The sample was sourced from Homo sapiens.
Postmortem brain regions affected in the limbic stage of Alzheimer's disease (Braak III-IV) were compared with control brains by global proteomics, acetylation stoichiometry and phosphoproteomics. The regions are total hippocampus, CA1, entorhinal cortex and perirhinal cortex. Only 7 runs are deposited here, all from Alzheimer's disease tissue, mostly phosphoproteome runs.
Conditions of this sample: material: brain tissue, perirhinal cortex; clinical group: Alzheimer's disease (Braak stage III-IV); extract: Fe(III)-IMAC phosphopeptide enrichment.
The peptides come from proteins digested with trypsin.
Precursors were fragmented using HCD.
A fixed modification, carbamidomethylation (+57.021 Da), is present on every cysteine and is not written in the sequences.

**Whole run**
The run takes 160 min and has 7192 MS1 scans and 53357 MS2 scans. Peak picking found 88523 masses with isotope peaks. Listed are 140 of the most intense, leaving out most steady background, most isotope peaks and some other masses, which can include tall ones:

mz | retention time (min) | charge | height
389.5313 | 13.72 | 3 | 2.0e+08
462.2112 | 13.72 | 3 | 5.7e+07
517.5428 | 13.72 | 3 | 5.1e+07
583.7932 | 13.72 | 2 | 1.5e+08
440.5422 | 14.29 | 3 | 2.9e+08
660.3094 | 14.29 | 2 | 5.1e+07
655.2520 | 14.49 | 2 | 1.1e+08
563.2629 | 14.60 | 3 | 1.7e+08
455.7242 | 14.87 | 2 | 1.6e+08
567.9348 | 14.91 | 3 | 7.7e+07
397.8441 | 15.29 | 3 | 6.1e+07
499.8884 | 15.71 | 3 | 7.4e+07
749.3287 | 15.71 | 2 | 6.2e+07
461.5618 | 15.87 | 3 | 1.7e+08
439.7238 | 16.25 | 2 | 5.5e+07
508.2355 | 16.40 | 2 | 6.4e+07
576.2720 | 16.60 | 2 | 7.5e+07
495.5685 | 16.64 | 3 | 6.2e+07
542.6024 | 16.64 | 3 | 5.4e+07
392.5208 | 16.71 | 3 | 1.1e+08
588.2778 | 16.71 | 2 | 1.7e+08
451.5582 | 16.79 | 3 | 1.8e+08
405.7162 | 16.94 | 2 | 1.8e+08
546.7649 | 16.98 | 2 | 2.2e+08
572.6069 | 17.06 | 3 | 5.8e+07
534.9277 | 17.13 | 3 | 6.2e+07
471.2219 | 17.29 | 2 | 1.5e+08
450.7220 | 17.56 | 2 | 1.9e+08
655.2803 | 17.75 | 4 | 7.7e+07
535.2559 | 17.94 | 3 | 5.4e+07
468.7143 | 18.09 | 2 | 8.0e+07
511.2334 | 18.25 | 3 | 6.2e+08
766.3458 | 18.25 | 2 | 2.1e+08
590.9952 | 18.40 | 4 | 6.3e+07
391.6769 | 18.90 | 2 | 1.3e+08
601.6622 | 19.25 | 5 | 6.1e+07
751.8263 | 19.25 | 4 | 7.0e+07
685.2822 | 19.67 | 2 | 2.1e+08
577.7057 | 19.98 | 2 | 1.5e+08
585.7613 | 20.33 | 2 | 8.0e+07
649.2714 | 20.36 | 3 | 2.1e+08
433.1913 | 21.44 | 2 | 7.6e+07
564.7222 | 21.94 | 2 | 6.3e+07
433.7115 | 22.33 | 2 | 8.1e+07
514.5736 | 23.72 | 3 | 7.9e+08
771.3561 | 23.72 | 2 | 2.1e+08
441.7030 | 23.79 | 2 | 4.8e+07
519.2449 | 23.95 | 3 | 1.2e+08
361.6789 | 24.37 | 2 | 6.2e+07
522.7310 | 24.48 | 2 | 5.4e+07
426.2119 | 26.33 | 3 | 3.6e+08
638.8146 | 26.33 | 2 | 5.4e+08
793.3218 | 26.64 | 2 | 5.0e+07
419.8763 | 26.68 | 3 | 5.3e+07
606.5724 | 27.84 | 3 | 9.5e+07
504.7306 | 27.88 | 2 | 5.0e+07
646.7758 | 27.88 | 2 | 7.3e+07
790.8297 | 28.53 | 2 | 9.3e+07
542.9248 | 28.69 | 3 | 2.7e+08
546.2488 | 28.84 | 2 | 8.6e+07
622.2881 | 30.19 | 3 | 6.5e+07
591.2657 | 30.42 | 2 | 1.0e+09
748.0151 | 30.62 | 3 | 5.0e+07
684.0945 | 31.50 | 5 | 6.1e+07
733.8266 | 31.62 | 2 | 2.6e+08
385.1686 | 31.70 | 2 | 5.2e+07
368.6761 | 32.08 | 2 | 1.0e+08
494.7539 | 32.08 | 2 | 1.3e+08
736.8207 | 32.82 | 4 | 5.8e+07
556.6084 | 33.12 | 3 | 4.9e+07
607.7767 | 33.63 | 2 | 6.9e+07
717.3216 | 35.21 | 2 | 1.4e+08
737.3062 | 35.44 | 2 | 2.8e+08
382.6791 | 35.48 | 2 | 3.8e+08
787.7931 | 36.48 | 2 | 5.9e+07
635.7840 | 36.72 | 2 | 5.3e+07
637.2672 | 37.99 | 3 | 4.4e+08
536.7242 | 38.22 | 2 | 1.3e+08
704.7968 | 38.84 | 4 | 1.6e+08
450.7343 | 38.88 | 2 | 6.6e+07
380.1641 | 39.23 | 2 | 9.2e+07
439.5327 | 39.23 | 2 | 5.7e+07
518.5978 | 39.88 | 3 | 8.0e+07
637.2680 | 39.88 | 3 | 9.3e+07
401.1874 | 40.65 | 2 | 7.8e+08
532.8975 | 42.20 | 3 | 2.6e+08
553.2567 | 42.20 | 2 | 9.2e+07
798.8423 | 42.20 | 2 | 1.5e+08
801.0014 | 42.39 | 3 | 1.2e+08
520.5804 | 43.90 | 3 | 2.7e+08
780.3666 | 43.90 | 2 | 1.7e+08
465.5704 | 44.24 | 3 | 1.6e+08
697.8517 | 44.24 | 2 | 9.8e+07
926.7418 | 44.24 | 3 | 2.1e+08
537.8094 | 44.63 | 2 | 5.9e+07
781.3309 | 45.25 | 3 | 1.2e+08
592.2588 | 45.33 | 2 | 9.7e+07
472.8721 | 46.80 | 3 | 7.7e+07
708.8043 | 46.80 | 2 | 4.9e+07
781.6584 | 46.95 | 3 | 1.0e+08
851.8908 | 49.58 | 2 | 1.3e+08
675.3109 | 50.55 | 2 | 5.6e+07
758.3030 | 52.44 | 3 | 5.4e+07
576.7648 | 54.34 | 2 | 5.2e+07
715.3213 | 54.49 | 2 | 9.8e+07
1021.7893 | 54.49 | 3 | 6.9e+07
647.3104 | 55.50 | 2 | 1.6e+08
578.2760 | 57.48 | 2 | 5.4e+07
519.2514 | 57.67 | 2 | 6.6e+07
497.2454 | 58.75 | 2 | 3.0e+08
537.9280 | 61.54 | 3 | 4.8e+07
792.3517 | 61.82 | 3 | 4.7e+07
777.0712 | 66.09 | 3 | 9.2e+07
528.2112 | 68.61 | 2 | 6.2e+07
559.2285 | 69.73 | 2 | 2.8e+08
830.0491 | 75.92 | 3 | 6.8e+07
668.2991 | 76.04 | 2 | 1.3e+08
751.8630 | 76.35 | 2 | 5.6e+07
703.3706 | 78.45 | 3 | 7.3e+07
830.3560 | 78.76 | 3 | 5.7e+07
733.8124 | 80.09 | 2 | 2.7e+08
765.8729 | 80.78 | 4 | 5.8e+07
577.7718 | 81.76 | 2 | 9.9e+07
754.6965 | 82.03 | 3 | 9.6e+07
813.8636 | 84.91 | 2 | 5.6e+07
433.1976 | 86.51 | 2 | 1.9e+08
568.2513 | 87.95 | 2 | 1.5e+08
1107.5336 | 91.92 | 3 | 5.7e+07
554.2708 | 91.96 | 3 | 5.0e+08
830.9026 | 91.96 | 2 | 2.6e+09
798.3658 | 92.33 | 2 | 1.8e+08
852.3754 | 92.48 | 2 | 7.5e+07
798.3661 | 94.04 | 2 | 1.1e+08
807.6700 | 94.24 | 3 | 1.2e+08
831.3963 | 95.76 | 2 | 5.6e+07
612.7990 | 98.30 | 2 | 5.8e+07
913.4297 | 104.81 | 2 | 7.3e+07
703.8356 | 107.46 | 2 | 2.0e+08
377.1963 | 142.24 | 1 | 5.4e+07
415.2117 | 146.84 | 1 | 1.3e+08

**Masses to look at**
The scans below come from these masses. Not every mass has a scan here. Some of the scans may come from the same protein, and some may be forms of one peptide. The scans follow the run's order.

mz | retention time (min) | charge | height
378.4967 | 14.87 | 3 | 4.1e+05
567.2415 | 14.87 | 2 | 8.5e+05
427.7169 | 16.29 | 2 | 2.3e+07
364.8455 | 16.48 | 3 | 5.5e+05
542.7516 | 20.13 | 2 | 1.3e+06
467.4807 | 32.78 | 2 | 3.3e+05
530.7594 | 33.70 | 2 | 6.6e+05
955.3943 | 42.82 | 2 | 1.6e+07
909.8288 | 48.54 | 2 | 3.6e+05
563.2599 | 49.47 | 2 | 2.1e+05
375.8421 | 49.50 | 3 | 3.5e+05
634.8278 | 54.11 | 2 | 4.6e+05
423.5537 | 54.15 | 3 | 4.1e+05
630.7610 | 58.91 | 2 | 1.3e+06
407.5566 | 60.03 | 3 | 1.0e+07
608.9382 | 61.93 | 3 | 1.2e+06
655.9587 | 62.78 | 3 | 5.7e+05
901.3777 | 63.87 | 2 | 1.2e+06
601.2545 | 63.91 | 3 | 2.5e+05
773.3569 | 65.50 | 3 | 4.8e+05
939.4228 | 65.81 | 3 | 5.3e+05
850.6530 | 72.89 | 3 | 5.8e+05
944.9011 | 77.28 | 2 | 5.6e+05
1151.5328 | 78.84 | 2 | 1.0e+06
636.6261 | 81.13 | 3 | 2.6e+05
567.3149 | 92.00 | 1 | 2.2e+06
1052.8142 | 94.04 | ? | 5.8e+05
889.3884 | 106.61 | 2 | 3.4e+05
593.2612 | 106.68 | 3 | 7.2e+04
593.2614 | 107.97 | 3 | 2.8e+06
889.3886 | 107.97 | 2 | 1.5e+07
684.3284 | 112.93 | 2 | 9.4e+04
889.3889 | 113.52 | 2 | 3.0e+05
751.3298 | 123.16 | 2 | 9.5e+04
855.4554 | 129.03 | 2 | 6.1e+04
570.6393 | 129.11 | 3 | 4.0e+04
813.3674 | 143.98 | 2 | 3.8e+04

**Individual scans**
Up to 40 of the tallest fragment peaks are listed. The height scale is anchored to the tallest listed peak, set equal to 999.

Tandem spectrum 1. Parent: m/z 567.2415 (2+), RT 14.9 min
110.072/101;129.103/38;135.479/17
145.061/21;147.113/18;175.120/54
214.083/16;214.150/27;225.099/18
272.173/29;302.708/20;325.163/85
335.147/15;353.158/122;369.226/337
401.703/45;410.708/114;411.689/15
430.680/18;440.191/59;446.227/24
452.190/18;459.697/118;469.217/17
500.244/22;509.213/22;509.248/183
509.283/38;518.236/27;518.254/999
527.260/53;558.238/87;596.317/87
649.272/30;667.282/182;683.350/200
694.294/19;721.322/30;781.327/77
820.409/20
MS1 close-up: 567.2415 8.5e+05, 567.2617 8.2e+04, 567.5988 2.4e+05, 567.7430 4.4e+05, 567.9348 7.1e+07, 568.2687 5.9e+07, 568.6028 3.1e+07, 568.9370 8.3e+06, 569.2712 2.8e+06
Ranked matches:
- SGAHSSAS(ph)PPR | 90%
- SGAHSS(ph)ASPPR | 10%
Source protein: Negative elongation factor E (NELFE, P18615)
Annotation for the leading candidate:
imm. H 110.072
b2 145.061
y1 175.120
HS internal 225.099
y2 272.173
a4 325.163
b4-H2O 335.147
b4 353.158
y3 369.226
y8-H3PO4²⁺ 410.708
b5 440.191
y9-H3PO4²⁺ 446.227
y8²⁺ 459.697
b6-H2O 509.213
y5-H3PO4 509.283
precursor-H3PO4²⁺ 518.254
precursor-H2O²⁺ 558.238
y6-H3PO4 596.317
b8-H3PO4 667.282
y7-H3PO4 683.350
y6 694.294
y7 781.327
y8-H3PO4 820.409

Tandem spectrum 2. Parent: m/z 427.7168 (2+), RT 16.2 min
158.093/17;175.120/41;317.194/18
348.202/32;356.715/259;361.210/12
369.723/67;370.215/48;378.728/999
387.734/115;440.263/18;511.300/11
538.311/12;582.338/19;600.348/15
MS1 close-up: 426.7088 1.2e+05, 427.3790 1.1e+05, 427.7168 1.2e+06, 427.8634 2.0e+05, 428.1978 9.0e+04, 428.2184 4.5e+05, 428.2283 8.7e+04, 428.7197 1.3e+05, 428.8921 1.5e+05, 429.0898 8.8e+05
Ranked matches:
- RITS(ph)AAR | 70%
- RIT(ph)SAAR | 25%
Source protein: Glial fibrillary acidic protein (GFAP, P14136)
Annotation for the leading candidate:
y1-NH3 158.093
y1 175.120
y3 317.194
precursor-H3PO4²⁺ 378.728
b4-H3PO4 440.263
b5-H3PO4 511.300
b6-H3PO4 582.338
y6-H3PO4 600.348

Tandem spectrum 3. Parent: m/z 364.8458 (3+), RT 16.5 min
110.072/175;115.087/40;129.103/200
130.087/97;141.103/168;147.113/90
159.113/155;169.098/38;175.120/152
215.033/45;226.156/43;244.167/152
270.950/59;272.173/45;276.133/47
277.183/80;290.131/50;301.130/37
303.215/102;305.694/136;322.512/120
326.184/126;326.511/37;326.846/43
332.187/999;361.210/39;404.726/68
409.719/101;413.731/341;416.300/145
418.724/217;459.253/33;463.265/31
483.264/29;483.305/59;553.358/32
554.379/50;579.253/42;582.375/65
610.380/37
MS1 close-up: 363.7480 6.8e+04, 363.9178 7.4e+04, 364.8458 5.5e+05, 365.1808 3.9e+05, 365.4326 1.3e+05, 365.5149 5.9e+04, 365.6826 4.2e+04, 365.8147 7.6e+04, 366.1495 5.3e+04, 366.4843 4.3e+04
Ranked matches:
- S(ph)VSEGHLKR | 98%
Source protein: Glial fibrillary acidic protein (GFAP, P14136)
Annotation:
imm. H 110.072
b2-H3PO4 169.098
y1 175.120
y4²⁺ 277.183
b6-H3PO4²⁺ 290.131
y2 303.215
y5²⁺ 305.694
precursor-H3PO4³⁺ 332.187
y6-H2O²⁺ 361.210
y7-H2O²⁺ 404.726
y7²⁺ 413.731
y3 416.300
y8²⁺ 463.265
y4 553.358
b6-H3PO4 579.253
y5 610.380

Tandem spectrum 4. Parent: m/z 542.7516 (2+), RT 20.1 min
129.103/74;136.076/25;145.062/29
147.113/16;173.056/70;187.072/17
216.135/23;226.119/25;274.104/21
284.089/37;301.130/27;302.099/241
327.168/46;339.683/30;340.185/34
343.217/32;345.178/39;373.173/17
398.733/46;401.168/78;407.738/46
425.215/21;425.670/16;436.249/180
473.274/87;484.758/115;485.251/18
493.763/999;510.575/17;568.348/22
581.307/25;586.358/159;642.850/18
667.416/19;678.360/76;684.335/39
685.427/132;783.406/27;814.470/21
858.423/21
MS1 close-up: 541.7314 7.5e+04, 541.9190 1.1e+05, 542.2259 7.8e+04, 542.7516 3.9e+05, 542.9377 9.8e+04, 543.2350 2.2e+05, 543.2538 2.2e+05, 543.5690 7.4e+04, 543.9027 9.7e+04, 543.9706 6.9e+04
Ranked matches:
- DGEVIKES(ph)K | 99%
Source protein: Glial fibrillary acidic protein (GFAP, P14136)
Annotation:
y1-H2O 129.103
a2 145.062
y1 147.113
b2 173.056
GE internal 187.072
y2-H3PO4 216.135
a3 274.104
b3-H2O 284.089
b3 302.099
y6-H3PO4²⁺ 343.217
y3-H3PO4 345.178
a4 373.173
b4 401.168
y7-H3PO4²⁺ 407.738
y8-H3PO4²⁺ 436.249
y4-H3PO4 473.274
precursor-H3PO4²⁺ 493.763
y5-H3PO4 586.358
y5 684.335
y6-H3PO4 685.427
y6 783.406
y7-H3PO4 814.470

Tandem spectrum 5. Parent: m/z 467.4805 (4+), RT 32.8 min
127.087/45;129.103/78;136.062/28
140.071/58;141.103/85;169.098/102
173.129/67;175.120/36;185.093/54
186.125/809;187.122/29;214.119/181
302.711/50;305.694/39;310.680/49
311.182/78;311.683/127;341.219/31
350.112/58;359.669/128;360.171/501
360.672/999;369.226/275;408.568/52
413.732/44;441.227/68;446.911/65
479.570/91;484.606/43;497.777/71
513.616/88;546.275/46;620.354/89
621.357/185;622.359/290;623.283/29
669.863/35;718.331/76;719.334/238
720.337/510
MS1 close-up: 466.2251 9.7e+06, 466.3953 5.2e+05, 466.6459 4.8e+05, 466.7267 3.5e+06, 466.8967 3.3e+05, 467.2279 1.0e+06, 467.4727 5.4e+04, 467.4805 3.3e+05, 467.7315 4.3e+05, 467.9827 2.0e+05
Against scan 3, this peptide measures about 774.38 Da heavier. Shared peaks include that scan's y1, y5²⁺ and y7²⁺.
Ranked matches:
- ETSLDTKS(ph)VSEGHLKR | 75%
- ETS(ph)LDTKSVSEGHLKR | 5%
Source protein: Glial fibrillary acidic protein (GFAP, P14136), if the peptide is right
Annotation for the leading candidate:
y1 175.120
y5²⁺ 305.694
y7²⁺ 413.732
y11³⁺ 441.227
y12³⁺ 479.570
y9-H3PO4²⁺ 497.777
y14³⁺ 546.275
y12-H3PO4²⁺ 669.863

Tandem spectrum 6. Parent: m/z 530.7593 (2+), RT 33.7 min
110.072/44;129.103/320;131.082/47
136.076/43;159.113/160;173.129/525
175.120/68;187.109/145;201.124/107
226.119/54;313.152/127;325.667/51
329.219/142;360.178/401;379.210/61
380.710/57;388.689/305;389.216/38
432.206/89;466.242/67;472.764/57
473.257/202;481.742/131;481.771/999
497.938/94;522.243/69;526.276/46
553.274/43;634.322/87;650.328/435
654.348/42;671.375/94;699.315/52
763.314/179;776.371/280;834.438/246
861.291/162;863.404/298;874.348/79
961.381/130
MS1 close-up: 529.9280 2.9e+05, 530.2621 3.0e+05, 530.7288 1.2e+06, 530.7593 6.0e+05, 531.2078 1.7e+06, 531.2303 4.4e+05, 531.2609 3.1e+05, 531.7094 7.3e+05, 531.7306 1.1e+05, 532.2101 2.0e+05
Ranked matches:
- KYQVDLS(ph)K | 90%
Source protein: Sodium/potassium-transporting ATPase subunit alpha-2 (ATP1A2, P50993)
Annotation:
y1-H2O 129.103
imm. Y 136.076
y3-H3PO4 329.219
precursor-H3PO4²⁺ 481.771
precursor-NH3²⁺ 522.243
b5 634.322
y6-H3PO4 671.375
y7-H3PO4 834.438

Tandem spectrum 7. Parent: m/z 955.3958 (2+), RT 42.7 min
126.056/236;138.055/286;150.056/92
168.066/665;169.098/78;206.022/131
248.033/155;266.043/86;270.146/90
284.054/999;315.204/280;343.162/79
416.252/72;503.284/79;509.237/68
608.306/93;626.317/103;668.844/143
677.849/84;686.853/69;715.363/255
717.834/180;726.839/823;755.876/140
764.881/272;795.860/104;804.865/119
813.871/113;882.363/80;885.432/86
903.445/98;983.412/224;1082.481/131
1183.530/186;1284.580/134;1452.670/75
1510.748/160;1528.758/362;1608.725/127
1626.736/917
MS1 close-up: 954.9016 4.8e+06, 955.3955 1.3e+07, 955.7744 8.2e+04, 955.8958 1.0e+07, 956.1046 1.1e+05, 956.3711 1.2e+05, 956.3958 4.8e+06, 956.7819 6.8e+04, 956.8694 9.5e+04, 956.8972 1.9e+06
Ranked matches: no reliable match

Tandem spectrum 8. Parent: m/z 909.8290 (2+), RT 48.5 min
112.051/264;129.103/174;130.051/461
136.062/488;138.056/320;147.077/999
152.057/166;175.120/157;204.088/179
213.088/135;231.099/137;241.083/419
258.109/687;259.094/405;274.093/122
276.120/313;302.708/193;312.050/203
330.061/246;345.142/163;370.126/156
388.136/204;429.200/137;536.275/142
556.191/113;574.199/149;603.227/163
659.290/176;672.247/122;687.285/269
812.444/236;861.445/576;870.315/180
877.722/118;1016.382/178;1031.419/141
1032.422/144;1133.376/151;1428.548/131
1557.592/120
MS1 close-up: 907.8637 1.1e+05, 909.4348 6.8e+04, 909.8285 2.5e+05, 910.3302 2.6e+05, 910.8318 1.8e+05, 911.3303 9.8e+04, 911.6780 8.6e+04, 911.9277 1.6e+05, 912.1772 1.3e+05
Ranked matches:
- EEEEGISQESS(ph)EEEQ | 85%
- EEEEGISQES(ph)SEEEQ | 15%
Source protein: High mobility group protein HMG-I/HMG-Y (HMGA1, P17096)
Annotation for the leading candidate:
y1-NH3 130.051
y1 147.077
a2 231.099
b2-H2O 241.083
y2-H2O 258.109
b2 259.094
y2 276.120
SQE internal 345.142
b3-H2O 370.126
b3 388.136
EEGI internal 429.200
b5-H2O 556.191
b5 574.199
y5-H3PO4 603.227
a6 659.290
b6 687.285
b9 1031.419
b9 M+1 1032.422

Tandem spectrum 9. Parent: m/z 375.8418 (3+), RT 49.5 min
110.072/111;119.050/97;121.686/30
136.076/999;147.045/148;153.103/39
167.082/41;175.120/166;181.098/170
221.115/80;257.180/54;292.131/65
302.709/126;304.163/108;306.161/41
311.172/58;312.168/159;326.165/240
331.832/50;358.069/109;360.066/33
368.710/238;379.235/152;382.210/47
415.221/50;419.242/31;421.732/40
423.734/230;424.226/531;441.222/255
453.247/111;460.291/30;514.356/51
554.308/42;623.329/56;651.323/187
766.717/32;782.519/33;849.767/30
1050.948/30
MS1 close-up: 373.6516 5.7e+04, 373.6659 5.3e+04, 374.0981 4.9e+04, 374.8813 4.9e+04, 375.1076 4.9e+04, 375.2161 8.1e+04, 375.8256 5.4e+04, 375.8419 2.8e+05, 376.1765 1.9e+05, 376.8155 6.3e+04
Ranked matches:
- YQLS(ph)IHER | 99%
Source protein: Sodium/potassium-transporting ATPase subunit alpha-2 (ATP1A2, P50993)
Annotation:
imm. H 110.072
imm. Y 136.076
y1 175.120
y3²⁺ 221.115
b2 292.131
y2 304.163
y5-H3PO4²⁺ 312.168
y6-H3PO4²⁺ 368.710
y3 441.222
y4 554.308
y5-H3PO4 623.329

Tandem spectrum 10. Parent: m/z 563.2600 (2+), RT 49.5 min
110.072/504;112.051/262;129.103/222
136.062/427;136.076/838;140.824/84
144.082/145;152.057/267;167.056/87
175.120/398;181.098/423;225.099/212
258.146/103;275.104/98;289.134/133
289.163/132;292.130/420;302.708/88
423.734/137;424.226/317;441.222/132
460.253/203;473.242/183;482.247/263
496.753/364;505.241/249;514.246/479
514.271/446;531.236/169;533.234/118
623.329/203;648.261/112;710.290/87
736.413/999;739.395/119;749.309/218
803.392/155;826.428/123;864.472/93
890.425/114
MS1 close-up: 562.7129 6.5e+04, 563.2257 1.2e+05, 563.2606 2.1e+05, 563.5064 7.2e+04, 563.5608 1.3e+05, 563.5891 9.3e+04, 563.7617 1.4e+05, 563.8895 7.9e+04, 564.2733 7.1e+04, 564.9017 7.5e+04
Same neutral mass as scan 9, in a different charge state and at about the same time. Shared peaks include that scan's b2, y1 and y3.
Ranked matches:
- YQLS(ph)IHER | 99%
Source protein: Sodium/potassium-transporting ATPase subunit alpha-2 (ATP1A2, P50993)
Annotation:
imm. H 110.072
imm. Y 136.076
y1 175.120
b2-NH3 275.104
b2 292.130
y3 441.222
precursor-H3PO4²⁺ 514.271
LS(ph)IH internal 531.236
y5-H3PO4 623.329
y6-H3PO4 736.413
y7-H3PO4 864.472

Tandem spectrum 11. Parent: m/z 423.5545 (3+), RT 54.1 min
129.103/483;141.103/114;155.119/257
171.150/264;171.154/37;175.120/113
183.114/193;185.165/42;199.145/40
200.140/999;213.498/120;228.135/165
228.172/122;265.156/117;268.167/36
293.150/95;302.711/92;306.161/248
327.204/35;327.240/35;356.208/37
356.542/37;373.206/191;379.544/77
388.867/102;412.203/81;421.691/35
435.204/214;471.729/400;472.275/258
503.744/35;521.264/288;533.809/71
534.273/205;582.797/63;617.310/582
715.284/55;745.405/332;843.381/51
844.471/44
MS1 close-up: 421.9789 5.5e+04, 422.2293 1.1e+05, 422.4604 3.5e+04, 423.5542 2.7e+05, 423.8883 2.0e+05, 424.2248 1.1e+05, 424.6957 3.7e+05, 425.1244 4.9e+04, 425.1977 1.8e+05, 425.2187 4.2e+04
Ranked matches:
- NIVVKT(ph)VEMR | 99%
Source protein: Glial fibrillary acidic protein (GFAP, P14136)
Annotation:
VV-CO internal 171.150
y1 175.120
VV internal 199.145
a2 200.140
b2 228.135
VK internal 228.172
y2 306.161
b3 327.204
VVK internal 327.240
y6-H3PO4²⁺ 373.206
y3 435.204
y7²⁺ 471.729
y8-H3PO4²⁺ 472.275
y8²⁺ 521.264
y4 534.273
y5-H3PO4 617.310
y5 715.284
y6-H3PO4 745.405
y6 843.381
y7-H3PO4 844.471

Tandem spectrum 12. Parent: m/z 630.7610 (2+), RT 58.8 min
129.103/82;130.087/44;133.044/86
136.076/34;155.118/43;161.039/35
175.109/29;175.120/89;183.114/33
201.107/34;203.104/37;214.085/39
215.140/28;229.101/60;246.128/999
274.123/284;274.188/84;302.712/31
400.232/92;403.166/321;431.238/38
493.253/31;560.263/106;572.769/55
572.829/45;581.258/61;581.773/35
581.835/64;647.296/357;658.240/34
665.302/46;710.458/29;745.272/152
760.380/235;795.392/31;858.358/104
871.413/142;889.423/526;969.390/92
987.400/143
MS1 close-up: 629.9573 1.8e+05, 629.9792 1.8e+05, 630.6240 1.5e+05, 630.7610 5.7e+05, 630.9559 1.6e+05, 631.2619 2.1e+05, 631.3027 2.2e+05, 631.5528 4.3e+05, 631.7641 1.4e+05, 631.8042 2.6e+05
Ranked matches:
- CIELSCGS(ph)VR | 99%
Source protein: Sodium/potassium-transporting ATPase subunit alpha-2 (ATP1A2, P50993)
Annotation:
a1 133.044
y1 175.120
a2 246.128
b2 274.123
y2 274.188
y4-H3PO4 400.232
b3 403.166
y5-H3PO4 560.263
precursor-H3PO4²⁺ 581.773
y6-H3PO4 647.296
y5 658.240
y6 745.272
y7-H3PO4 760.380
y7 858.358
y8-H3PO4 889.423
y8-H2O 969.390
y8 987.400

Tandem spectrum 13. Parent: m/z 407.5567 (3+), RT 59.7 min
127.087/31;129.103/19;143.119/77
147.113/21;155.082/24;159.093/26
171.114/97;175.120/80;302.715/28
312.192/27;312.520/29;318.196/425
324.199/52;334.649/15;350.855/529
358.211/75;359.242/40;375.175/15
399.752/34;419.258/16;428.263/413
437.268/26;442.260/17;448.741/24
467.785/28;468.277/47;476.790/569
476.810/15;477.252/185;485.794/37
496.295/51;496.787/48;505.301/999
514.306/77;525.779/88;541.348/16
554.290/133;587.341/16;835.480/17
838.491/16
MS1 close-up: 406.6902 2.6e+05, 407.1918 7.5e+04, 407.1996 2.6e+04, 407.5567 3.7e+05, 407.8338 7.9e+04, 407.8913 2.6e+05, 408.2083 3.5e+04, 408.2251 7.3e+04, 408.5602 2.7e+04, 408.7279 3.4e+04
Ranked matches:
- LGPGTRLS(ph)LAR | 50%
- LGPGT(ph)RLSLAR | 50%
Source protein: Glial fibrillary acidic protein (GFAP, P14136)
Annotation for the leading candidate:
GP-CO internal 127.087
a2 143.119
GP internal 155.082
b2 171.114
y1 175.120
y9³⁺ 350.855
y3 359.242
y7-H3PO4²⁺ 399.752
y4-H3PO4 428.263
y7²⁺ 448.741
y9-H3PO4²⁺ 476.790
y8²⁺ 477.252
y10-H3PO4²⁺ 505.301
y9²⁺ 525.779
y5-H3PO4 541.348
y10²⁺ 554.290

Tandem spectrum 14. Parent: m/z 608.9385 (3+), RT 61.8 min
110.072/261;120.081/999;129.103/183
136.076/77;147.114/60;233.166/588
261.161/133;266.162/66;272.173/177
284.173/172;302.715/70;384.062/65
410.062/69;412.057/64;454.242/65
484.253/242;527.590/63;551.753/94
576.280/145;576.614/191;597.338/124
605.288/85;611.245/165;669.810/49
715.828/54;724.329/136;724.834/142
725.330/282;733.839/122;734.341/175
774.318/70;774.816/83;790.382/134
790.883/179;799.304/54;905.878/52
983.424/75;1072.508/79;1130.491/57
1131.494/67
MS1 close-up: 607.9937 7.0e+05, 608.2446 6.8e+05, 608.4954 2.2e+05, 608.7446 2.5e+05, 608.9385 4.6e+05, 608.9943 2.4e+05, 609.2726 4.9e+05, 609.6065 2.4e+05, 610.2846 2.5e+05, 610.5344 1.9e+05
Ranked matches:
- FLQEHGS(ph)DSFLAEHK | 50%
- FLQEHGSDS(ph)FLAEHK | 50%
Source protein: Peptidyl-prolyl cis-trans isomerase FKBP3 (FKBP3, Q00688)
Annotation for the leading candidate:
imm. H 110.072
imm. F 120.081
y1-H2O 129.103
y1 147.114
a2 233.166
b2 261.161
y2-H2O 266.162
y2 284.173
y4 484.253
precursor-H3PO4³⁺ 576.280
precursor-H3PO4³⁺ M+1 576.614
y5 597.338
y11-H3PO4²⁺ 605.288
y12-H3PO4²⁺ 669.810
y13-H3PO4²⁺ 733.839
y13-H3PO4²⁺ M+1 734.341
y13-NH3²⁺ 774.318
y13-NH3²⁺ M+1 774.816
y14-H3PO4²⁺ 790.382
y14-H3PO4²⁺ M+1 790.883
b9-H3PO4 983.424
y10-H3PO4 1072.508
b10-H3PO4 1130.491
b10-H3PO4 M+1 1131.494

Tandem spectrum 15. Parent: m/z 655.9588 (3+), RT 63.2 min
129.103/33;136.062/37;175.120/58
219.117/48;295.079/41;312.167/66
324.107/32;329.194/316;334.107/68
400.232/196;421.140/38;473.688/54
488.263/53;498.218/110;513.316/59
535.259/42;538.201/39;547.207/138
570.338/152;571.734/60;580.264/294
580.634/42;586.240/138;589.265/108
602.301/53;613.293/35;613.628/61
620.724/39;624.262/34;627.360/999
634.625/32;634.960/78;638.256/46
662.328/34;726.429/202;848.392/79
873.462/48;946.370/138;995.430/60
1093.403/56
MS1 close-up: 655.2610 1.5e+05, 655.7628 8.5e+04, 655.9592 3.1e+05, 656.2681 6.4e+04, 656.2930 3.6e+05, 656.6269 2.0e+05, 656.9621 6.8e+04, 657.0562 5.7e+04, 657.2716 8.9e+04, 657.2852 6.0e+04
Ranked matches:
- RS(ph)YVSSGEM(ox)M(ox)VGGLAPGR | 98%
Source protein: Glial fibrillary acidic protein (GFAP, P14136)
Annotation:
y1 175.120
M(ox)M(ox) internal 295.079
y3-NH3 312.167
b2 324.107
y3 329.194
GEM(ox) internal 334.107
y4 400.232
SGEM(ox) internal 421.140
b8²⁺ 473.688
b4-H3PO4 488.263
b9-H3PO4²⁺ 498.218
y5 513.316
b9-H2O²⁺ 538.201
b9²⁺ 547.207
y6 570.338
b10-H3PO4²⁺ 571.734
b4 586.240
b10²⁺ 620.724
y7 627.360
precursor-CH4SO³⁺ 634.625
b6-H3PO4 662.328
y8 726.429
b8-H3PO4 848.392
y9 873.462
b8 946.370
b9-H3PO4 995.430
b9 1093.403

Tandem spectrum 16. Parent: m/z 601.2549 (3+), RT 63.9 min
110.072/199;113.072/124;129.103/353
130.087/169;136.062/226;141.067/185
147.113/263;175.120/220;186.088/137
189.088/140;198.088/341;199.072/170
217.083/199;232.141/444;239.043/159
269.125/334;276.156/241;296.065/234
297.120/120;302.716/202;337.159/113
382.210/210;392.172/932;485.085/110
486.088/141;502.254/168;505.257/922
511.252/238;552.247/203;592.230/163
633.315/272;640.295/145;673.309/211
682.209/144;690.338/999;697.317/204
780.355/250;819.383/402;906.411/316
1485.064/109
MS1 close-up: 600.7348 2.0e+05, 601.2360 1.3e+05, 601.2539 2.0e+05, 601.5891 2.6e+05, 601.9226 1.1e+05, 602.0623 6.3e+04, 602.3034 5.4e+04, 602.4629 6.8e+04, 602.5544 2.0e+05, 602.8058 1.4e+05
Ranked matches:
- S(ph)AGALEEGTSEGQLCGR | 99%
Source protein: Armadillo repeat-containing protein 10 (ARMC10, Q8N2F6)
Annotation:
b2-H3PO4 141.067
y1 175.120
GQ internal 186.088
TS internal 189.088
b3-H3PO4 198.088
SE-H2O internal 199.072
SE internal 217.083
y2 232.141
b2 239.043
b4-H3PO4 269.125
b3 296.065
y6-NH3²⁺ 337.159
b5-H3PO4 382.210
y3 392.172
y4 505.257
b6-H3PO4 511.252
y5 633.315
b7-H3PO4 640.295
y6-NH3 673.309
y6 690.338
b8-H3PO4 697.317
y7 819.383
y8 906.411

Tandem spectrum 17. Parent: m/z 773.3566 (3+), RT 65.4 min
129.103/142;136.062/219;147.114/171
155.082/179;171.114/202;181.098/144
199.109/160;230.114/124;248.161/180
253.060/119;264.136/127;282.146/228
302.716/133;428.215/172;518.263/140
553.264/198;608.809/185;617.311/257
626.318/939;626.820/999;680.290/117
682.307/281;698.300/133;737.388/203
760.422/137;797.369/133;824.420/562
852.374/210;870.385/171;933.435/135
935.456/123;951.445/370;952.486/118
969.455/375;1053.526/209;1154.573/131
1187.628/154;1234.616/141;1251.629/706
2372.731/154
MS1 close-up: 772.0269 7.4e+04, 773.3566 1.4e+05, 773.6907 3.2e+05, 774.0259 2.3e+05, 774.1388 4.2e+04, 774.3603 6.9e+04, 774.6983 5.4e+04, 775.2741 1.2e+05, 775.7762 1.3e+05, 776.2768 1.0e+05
Ranked matches:
- AT(ph)PATEESTVPTTQSSAM(ox)LATK | 95%
Source protein: CaM kinase-like vesicle-associated protein (CAMKV, Q8NCB2)
Annotation:
y1-H2O 129.103
y1 147.114
b2-H3PO4 155.082
PT-CO internal 171.114
PT-H2O internal 181.098
PT internal 199.109
TQ internal 230.114
y2 248.161
b2 253.060
PTTQ internal 428.215
y10-H2O²⁺ 518.263
b6-H3PO4 553.264
y12-H2O²⁺ 617.311
y12²⁺ 626.318
y12²⁺ M+1 626.820
b7-H3PO4 682.307
y7 737.388
y8-CH4SO 760.422
y8 824.420
b9-H3PO4 870.385
y9-NH3 935.456
y9 952.486
b10-H3PO4 969.455
y10 1053.526
y11 1154.573
y12-CH4SO 1187.628
y12 1251.629

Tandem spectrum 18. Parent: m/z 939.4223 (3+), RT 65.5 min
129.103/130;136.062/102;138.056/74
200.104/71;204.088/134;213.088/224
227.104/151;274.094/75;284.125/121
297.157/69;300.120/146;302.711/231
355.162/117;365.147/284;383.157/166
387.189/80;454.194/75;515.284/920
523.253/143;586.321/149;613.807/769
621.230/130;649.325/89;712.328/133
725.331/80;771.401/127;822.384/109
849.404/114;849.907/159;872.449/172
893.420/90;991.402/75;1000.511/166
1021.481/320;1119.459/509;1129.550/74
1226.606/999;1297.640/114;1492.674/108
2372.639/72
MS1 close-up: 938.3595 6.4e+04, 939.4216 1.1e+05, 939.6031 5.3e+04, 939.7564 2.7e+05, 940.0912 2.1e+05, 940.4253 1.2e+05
Ranked matches:
- AAAT(ph)PEPAMAQPDSTAPEGATGQAPPSSK | 90%
Source protein: CaM kinase-like vesicle-associated protein (CAMKV, Q8NCB2)
Annotation:
y1-H2O 129.103
AQ internal 200.104
PD internal 213.088
PE internal 227.104
PEG internal 284.125
b4-H3PO4 297.157
PDS internal 300.120
APEG internal 355.162
y5 515.284
b6-H3PO4 523.253
y6 586.321
y13²⁺ 613.807
b6 621.230
y14²⁺ 649.325
y8 771.401
b9-H3PO4 822.384
y18²⁺ 849.404
y18²⁺ M+1 849.907
y9 872.449
b10-H3PO4 893.420
b10 991.402
y11 1000.511
b11-H3PO4 1021.481
b11 1119.459
y12 1129.550
y13 1226.606
y14 1297.640
b16-H3PO4 1492.674

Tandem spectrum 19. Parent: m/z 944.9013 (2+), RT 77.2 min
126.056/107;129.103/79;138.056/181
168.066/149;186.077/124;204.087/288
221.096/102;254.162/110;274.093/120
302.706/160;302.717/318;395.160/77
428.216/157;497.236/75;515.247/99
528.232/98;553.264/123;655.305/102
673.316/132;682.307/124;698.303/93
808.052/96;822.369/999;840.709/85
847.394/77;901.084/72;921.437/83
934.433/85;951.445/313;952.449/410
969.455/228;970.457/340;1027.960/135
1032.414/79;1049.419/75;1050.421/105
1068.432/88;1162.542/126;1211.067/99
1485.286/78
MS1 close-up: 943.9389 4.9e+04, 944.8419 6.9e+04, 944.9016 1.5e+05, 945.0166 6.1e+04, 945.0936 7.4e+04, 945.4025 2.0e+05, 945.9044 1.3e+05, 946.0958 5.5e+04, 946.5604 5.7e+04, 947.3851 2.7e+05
Ranked matches:
- ATPAT(ph)EESTVPTTQSSAM | 40%
- AT(ph)PATEESTVPTTQSSAM | 35%
- ATPATEES(ph)TVPTTQSSAM | 10%
Source protein: CaM kinase-like vesicle-associated protein (CAMKV, Q8NCB2)
Annotation for the leading candidate:
y2 221.096
y4 395.160
PTTQ internal 428.216
PTTQS internal 515.247
b6-H3PO4 553.264
b7-H3PO4 682.307
y8 822.369
y9 921.437
b10-H3PO4 969.455
b10-H2O 1049.419

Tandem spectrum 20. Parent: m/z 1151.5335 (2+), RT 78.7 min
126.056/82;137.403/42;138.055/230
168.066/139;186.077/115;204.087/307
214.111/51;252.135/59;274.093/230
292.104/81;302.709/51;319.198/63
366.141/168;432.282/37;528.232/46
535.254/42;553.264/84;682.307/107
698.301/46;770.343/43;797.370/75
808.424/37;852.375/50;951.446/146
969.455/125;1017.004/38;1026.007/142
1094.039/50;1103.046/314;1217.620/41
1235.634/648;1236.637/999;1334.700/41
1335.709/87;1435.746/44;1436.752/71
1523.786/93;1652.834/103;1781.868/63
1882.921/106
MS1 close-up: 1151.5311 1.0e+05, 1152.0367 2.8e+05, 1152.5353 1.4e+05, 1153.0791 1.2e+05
Ranked matches:
- AT(ph)PATEESTVPTTQSSAMLATK | 45%
- ATPAT(ph)EESTVPTTQSSAMLATK | 25%
- ATPATEES(ph)TVPTTQSSAMLATK | 20%
Source protein: CaM kinase-like vesicle-associated protein (CAMKV, Q8NCB2)
Annotation for the leading candidate:
b3-H3PO4 252.135
y3 319.198
y4 432.282
PATEE internal 528.232
b6-H3PO4 553.264
b7-H3PO4 682.307
y8 808.424
b10-H3PO4 969.455
y12-H2O 1217.620
y12 1235.634
y13 1334.700
y14 1435.746
y14 M+1 1436.752

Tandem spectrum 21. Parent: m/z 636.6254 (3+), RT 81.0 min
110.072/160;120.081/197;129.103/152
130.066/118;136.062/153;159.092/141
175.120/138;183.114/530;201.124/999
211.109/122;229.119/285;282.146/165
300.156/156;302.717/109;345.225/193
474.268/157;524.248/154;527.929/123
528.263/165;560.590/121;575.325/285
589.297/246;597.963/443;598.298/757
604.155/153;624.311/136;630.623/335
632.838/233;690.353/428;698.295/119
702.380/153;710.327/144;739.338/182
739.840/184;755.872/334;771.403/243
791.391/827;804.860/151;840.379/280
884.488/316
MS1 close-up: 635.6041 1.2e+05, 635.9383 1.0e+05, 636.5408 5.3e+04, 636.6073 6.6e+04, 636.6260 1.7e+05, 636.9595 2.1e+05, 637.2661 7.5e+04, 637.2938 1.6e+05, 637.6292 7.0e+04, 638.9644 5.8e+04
Ranked matches:
- EVAMDDHKLS(ph)LDELGR | 99%
Source protein: Sodium/potassium-transporting ATPase subunit alpha-2 (ATP1A2, P50993)
Annotation:
imm. H 110.072
y1 175.120
a2 201.124
b2-H2O 211.109
b2 229.119
b3-H2O 282.146
b3 300.156
y3 345.225
y4 474.268
y14³⁺ 560.590
y10-H3PO4²⁺ 575.325
y5 589.297
y10²⁺ 624.311
precursor-H2O³⁺ 630.623
y11-H3PO4²⁺ 632.838
y12-H3PO4²⁺ 690.353
y6 702.380
y12²⁺ 739.338
y12²⁺ M+1 739.840
y13-H3PO4²⁺ 755.872
y7-H3PO4 771.403
y14-H3PO4²⁺ 791.391
y13²⁺ 804.860
y14²⁺ 840.379
y8-H3PO4 884.488

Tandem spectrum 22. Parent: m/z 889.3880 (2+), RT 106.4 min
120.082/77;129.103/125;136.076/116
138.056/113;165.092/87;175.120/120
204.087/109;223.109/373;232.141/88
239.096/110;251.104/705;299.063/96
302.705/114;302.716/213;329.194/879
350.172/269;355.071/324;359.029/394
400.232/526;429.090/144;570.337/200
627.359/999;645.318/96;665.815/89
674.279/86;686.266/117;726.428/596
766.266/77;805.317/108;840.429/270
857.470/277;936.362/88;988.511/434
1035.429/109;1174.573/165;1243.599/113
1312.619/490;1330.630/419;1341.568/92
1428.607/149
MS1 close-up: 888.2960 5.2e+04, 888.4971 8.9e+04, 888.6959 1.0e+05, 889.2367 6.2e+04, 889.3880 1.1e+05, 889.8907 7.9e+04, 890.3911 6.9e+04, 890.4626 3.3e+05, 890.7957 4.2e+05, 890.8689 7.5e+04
Relative to scan 15, this peptide measures about 188.09 Da lighter. Recurring here: that scan's y1, y3, y4, y6, y7 and y8.
Ranked matches:
- SYVSS(ph)GEMMVGGLAPGR | 95%
Source protein: Glial fibrillary acidic protein (GFAP, P14136)
Annotation:
imm. Y 136.076
y1 175.120
a2 223.109
y2 232.141
b2 251.104
y3 329.194
b3 350.172
y4 400.232
y6 570.337
y7 627.359
y14-H3PO4²⁺ 665.815
y8 726.428
y9 857.470
y10 988.511
y12 1174.573
y13-H3PO4 1243.599
y14-H3PO4 1330.630
y13 1341.568
y14 1428.607

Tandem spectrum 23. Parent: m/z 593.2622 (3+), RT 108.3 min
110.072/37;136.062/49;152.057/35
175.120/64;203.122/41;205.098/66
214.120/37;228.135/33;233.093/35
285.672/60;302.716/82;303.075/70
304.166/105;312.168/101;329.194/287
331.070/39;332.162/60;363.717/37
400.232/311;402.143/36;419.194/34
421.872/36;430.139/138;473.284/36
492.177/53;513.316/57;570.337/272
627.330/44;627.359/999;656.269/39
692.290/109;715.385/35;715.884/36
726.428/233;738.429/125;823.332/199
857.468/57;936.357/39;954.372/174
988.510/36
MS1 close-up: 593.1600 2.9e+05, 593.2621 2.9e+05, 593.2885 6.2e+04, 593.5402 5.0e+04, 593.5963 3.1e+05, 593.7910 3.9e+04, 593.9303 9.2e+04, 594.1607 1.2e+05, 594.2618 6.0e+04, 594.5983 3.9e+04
The same neutral mass as scan 22, at another charge, but 2 min later. A modification may sit on another residue here, which would move the fragments between the two sites. Shared peaks include scan 22's y1, y3, y4, y6, y7, y8, y9 and y10.
Ranked matches:
- S(ph)YVSSGEMMVGGLAPGR | 99%
Source protein: Glial fibrillary acidic protein (GFAP, P14136)
Annotation:
y1 175.120
VGG internal 214.120
GGL internal 228.135
b2-H3PO4 233.093
y6²⁺ 285.672
a2 303.075
y3-NH3 312.168
y3 329.194
b2 331.070
b3-H3PO4 332.162
y8²⁺ 363.717
y4 400.232
a3 402.143
b4-H3PO4 419.194
b3 430.139
y5 513.316
y6 570.337
y7 627.359
b7-H3PO4 692.290
y8 726.428
b8-H3PO4 823.332
y9 857.468
b9-H3PO4 954.372
y10 988.510

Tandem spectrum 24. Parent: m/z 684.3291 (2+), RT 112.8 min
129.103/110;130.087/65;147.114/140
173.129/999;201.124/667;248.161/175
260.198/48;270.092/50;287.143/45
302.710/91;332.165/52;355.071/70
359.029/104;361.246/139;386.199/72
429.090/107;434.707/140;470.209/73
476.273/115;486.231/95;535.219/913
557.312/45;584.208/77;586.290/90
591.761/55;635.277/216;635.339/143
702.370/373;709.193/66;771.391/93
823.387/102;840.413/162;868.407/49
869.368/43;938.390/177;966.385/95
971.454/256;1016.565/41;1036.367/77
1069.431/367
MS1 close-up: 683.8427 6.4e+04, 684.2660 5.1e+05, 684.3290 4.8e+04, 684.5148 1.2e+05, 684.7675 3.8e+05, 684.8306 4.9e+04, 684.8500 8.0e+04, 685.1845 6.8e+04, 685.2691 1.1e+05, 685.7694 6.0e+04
Ranked matches:
- S(ph)SPSEILQELGK | 40%
- SS(ph)PSEILQELGK | 25%
Source protein: Glutaminase kidney isoform, mitochondrial (GLS, O94925), if the peptide is right
Annotation for the leading candidate:
y1-H2O 129.103
y1-NH3 130.087
y1 147.114
y10²⁺ 557.312
precursor-H3PO4²⁺ 635.339
y9 1016.565

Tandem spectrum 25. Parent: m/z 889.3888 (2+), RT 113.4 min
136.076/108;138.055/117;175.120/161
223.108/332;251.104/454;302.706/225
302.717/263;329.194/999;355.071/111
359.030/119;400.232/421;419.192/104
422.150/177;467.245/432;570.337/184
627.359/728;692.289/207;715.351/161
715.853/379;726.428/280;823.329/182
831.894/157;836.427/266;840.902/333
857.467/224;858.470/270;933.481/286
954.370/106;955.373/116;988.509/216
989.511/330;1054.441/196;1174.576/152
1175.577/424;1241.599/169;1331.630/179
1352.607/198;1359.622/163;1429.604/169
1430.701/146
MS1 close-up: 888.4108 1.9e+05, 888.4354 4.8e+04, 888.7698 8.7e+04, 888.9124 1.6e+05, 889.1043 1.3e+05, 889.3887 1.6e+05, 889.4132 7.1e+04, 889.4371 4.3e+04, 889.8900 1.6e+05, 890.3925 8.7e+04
The same precursor as scan 22, but 7 min later. A modification may sit on another residue here, which would move the fragments between the two sites. The peaks in common include that scan's y3, y4, y6, y7, y8, y9, y10 and y12.
Ranked matches:
- SYVS(ph)SGEMMVGGLAPGR | 75%
- SYVSS(ph)GEMMVGGLAPGR | 20%
Source protein: Glial fibrillary acidic protein (GFAP, P14136)
Annotation for the leading candidate:
imm. Y 136.076
y1 175.120
a2 223.108
b2 251.104
y3 329.194
y4 400.232
b4-H3PO4 419.192
y6 570.337
y7 627.359
b7-H3PO4 692.289
y15-H3PO4²⁺ 715.351
y8 726.428
b8-H3PO4 823.329
y9 857.467
b9-H3PO4 954.370
b9-H3PO4 M+1 955.373
y10 988.509
y12 1174.576

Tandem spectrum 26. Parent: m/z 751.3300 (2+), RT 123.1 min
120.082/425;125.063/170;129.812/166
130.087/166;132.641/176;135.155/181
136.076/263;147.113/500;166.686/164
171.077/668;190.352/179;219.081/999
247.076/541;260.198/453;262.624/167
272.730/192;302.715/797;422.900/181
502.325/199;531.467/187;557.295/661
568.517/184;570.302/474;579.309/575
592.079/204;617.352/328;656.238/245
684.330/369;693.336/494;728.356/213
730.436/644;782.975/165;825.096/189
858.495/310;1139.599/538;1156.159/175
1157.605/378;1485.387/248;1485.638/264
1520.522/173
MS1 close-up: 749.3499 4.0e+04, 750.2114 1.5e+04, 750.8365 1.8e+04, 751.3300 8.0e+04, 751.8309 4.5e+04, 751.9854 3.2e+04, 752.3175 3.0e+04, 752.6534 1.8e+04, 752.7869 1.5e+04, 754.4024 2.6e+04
Ranked matches:
- DMTS(ph)EQLDEILK | 75%
- DMT(ph)SEQLDEILK | 20%
Source protein: Sodium/potassium-transporting ATPase subunit alpha-2 (ATP1A2, P50993)
Annotation for the leading candidate:
y1-NH3 130.087
y1 147.113
a2 219.081
b2 247.076
y2 260.198
y4 502.325
y10-H3PO4²⁺ 579.309
y5 617.352
y6 730.436
y7 858.495
y10-H3PO4 1157.605

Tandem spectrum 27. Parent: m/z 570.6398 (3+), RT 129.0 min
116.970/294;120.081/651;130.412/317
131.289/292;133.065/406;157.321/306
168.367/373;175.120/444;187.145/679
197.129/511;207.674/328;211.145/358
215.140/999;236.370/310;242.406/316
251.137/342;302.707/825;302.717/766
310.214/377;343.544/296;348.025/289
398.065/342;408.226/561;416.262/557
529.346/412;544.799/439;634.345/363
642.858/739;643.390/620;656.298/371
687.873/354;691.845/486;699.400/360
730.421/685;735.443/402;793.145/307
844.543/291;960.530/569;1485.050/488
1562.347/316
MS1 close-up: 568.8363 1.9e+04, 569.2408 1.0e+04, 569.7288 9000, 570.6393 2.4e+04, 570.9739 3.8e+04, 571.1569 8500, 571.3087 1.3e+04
Ranked matches:
- ITIPVQT(ph)FSNLQIR | 98%
Source protein: Glial fibrillary acidic protein (GFAP, P14136)
Annotation:
imm. F 120.081
y1 175.120
a2 187.145
b2-H2O 197.129
IP internal 211.145
b2 215.140
b3-H2O 310.214
y3 416.262
y4 529.346
y9-H3PO4²⁺ 544.799
y11-H3PO4²⁺ 642.858
y5 643.390
y11²⁺ 691.845
y12-H3PO4²⁺ 699.400
y6 730.421
b7-H3PO4 735.443
y8-H3PO4 960.530

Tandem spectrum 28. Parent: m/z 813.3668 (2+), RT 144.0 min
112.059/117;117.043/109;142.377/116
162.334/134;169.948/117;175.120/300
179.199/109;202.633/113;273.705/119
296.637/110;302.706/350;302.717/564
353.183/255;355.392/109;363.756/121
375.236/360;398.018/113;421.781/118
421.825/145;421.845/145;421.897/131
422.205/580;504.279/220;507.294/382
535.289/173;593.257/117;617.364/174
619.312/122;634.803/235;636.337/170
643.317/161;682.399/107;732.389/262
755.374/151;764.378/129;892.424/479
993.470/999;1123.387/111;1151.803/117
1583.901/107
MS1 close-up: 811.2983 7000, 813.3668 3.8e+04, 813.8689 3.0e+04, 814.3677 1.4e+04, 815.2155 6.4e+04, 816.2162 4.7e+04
Ranked matches:
- (pyro)-QLQS(ph)LTCDLESLR | 99%
Source protein: Glial fibrillary acidic protein (GFAP, P14136)
Annotation:
y1 175.120
b3 353.183
y3 375.236
b4-H3PO4 422.205
y4 504.279
b5-H3PO4 535.289
y5 617.364
b6-H3PO4 636.337
y6 732.389
precursor-H3PO4²⁺ 764.378
y7 892.424
y8 993.470

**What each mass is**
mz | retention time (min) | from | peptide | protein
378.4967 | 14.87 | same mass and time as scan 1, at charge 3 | SGAHSSAS(ph)PPR (site uncertain) | NELFE
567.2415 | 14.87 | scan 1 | SGAHSSAS(ph)PPR (site uncertain) | NELFE
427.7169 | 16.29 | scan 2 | RITS(ph)AAR (site uncertain) | GFAP
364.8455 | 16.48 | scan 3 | S(ph)VSEGHLKR | GFAP
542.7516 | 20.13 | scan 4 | DGEVIKES(ph)K | GFAP
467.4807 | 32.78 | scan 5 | ETSLDTKS(ph)VSEGHLKR (uncertain) | GFAP, if the peptide is right
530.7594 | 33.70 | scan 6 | KYQVDLS(ph)K | ATP1A2
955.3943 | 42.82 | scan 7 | unlabelled | -
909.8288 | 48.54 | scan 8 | EEEEGISQESS(ph)EEEQ (site uncertain) | HMGA1
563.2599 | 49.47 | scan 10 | YQLS(ph)IHER | ATP1A2
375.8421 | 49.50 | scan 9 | YQLS(ph)IHER | ATP1A2
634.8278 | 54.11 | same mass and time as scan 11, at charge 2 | NIVVKT(ph)VEMR | GFAP
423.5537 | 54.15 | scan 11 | NIVVKT(ph)VEMR | GFAP
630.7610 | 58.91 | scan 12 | CIELSCGS(ph)VR | ATP1A2
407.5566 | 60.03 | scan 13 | LGPGTRLS(ph)LAR (site uncertain) | GFAP
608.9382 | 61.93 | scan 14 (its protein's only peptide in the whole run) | FLQEHGS(ph)DSFLAEHK (site uncertain) | FKBP3 (rests on one peptide)
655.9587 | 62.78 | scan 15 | RS(ph)YVSSGEM(ox)M(ox)VGGLAPGR | GFAP
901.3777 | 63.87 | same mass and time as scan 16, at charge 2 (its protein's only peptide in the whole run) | S(ph)AGALEEGTSEGQLCGR | ARMC10 (rests on one peptide)
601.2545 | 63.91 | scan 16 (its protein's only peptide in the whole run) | S(ph)AGALEEGTSEGQLCGR | ARMC10 (rests on one peptide)
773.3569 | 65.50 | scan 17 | AT(ph)PATEESTVPTTQSSAM(ox)LATK | CAMKV
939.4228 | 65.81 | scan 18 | AAAT(ph)PEPAMAQPDSTAPEGATGQAPPSSK | CAMKV
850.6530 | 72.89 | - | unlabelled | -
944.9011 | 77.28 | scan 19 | ATPAT(ph)EESTVPTTQSSAM (site uncertain) | CAMKV
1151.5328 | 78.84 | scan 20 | AT(ph)PATEESTVPTTQSSAMLATK (site uncertain) | CAMKV
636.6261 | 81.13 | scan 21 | EVAMDDHKLS(ph)LDELGR | ATP1A2
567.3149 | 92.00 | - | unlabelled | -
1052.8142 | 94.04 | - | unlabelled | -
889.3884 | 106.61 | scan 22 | SYVSS(ph)GEMMVGGLAPGR | GFAP
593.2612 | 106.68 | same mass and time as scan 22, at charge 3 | SYVSS(ph)GEMMVGGLAPGR | GFAP
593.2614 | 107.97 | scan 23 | S(ph)YVSSGEMMVGGLAPGR | GFAP
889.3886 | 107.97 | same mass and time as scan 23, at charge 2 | S(ph)YVSSGEMMVGGLAPGR | GFAP
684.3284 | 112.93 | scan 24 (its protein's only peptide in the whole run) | S(ph)SPSEILQELGK (only a guess) | GLS, if the peptide is right (rests on one peptide)
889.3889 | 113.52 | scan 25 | SYVS(ph)SGEMMVGGLAPGR (site uncertain) | GFAP
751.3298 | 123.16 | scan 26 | DMTS(ph)EQLDEILK (site uncertain) | ATP1A2
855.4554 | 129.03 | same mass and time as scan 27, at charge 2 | ITIPVQT(ph)FSNLQIR | GFAP
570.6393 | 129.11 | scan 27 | ITIPVQT(ph)FSNLQIR | GFAP
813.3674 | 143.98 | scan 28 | (pyro)-QLQS(ph)LTCDLESLR | GFAP

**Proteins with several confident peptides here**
- Scans 2, 3, 4, 11, 13, 15, 22, 23, 25, 27 and 28: 9 peptides of Glial fibrillary acidic protein (GFAP, P14136). These scans cover residues 5-29, 31-41, 288-300, 377-390 and 398-425 of its 432 residues. Scan 5 may belong here too.
- Scans 6, 9, 10, 12, 21 and 26: 5 peptides of Sodium/potassium-transporting ATPase subunit alpha-2 (ATP1A2, P50993). These scans cover residues 36-59, 457-466, 486-493 and 669-680 of its 1020 residues.
- Scans 17, 18, 19 and 20: 3 peptides of CaM kinase-like vesicle-associated protein (CAMKV, Q8NCB2). These scans cover residues 434-484 of its 501 residues.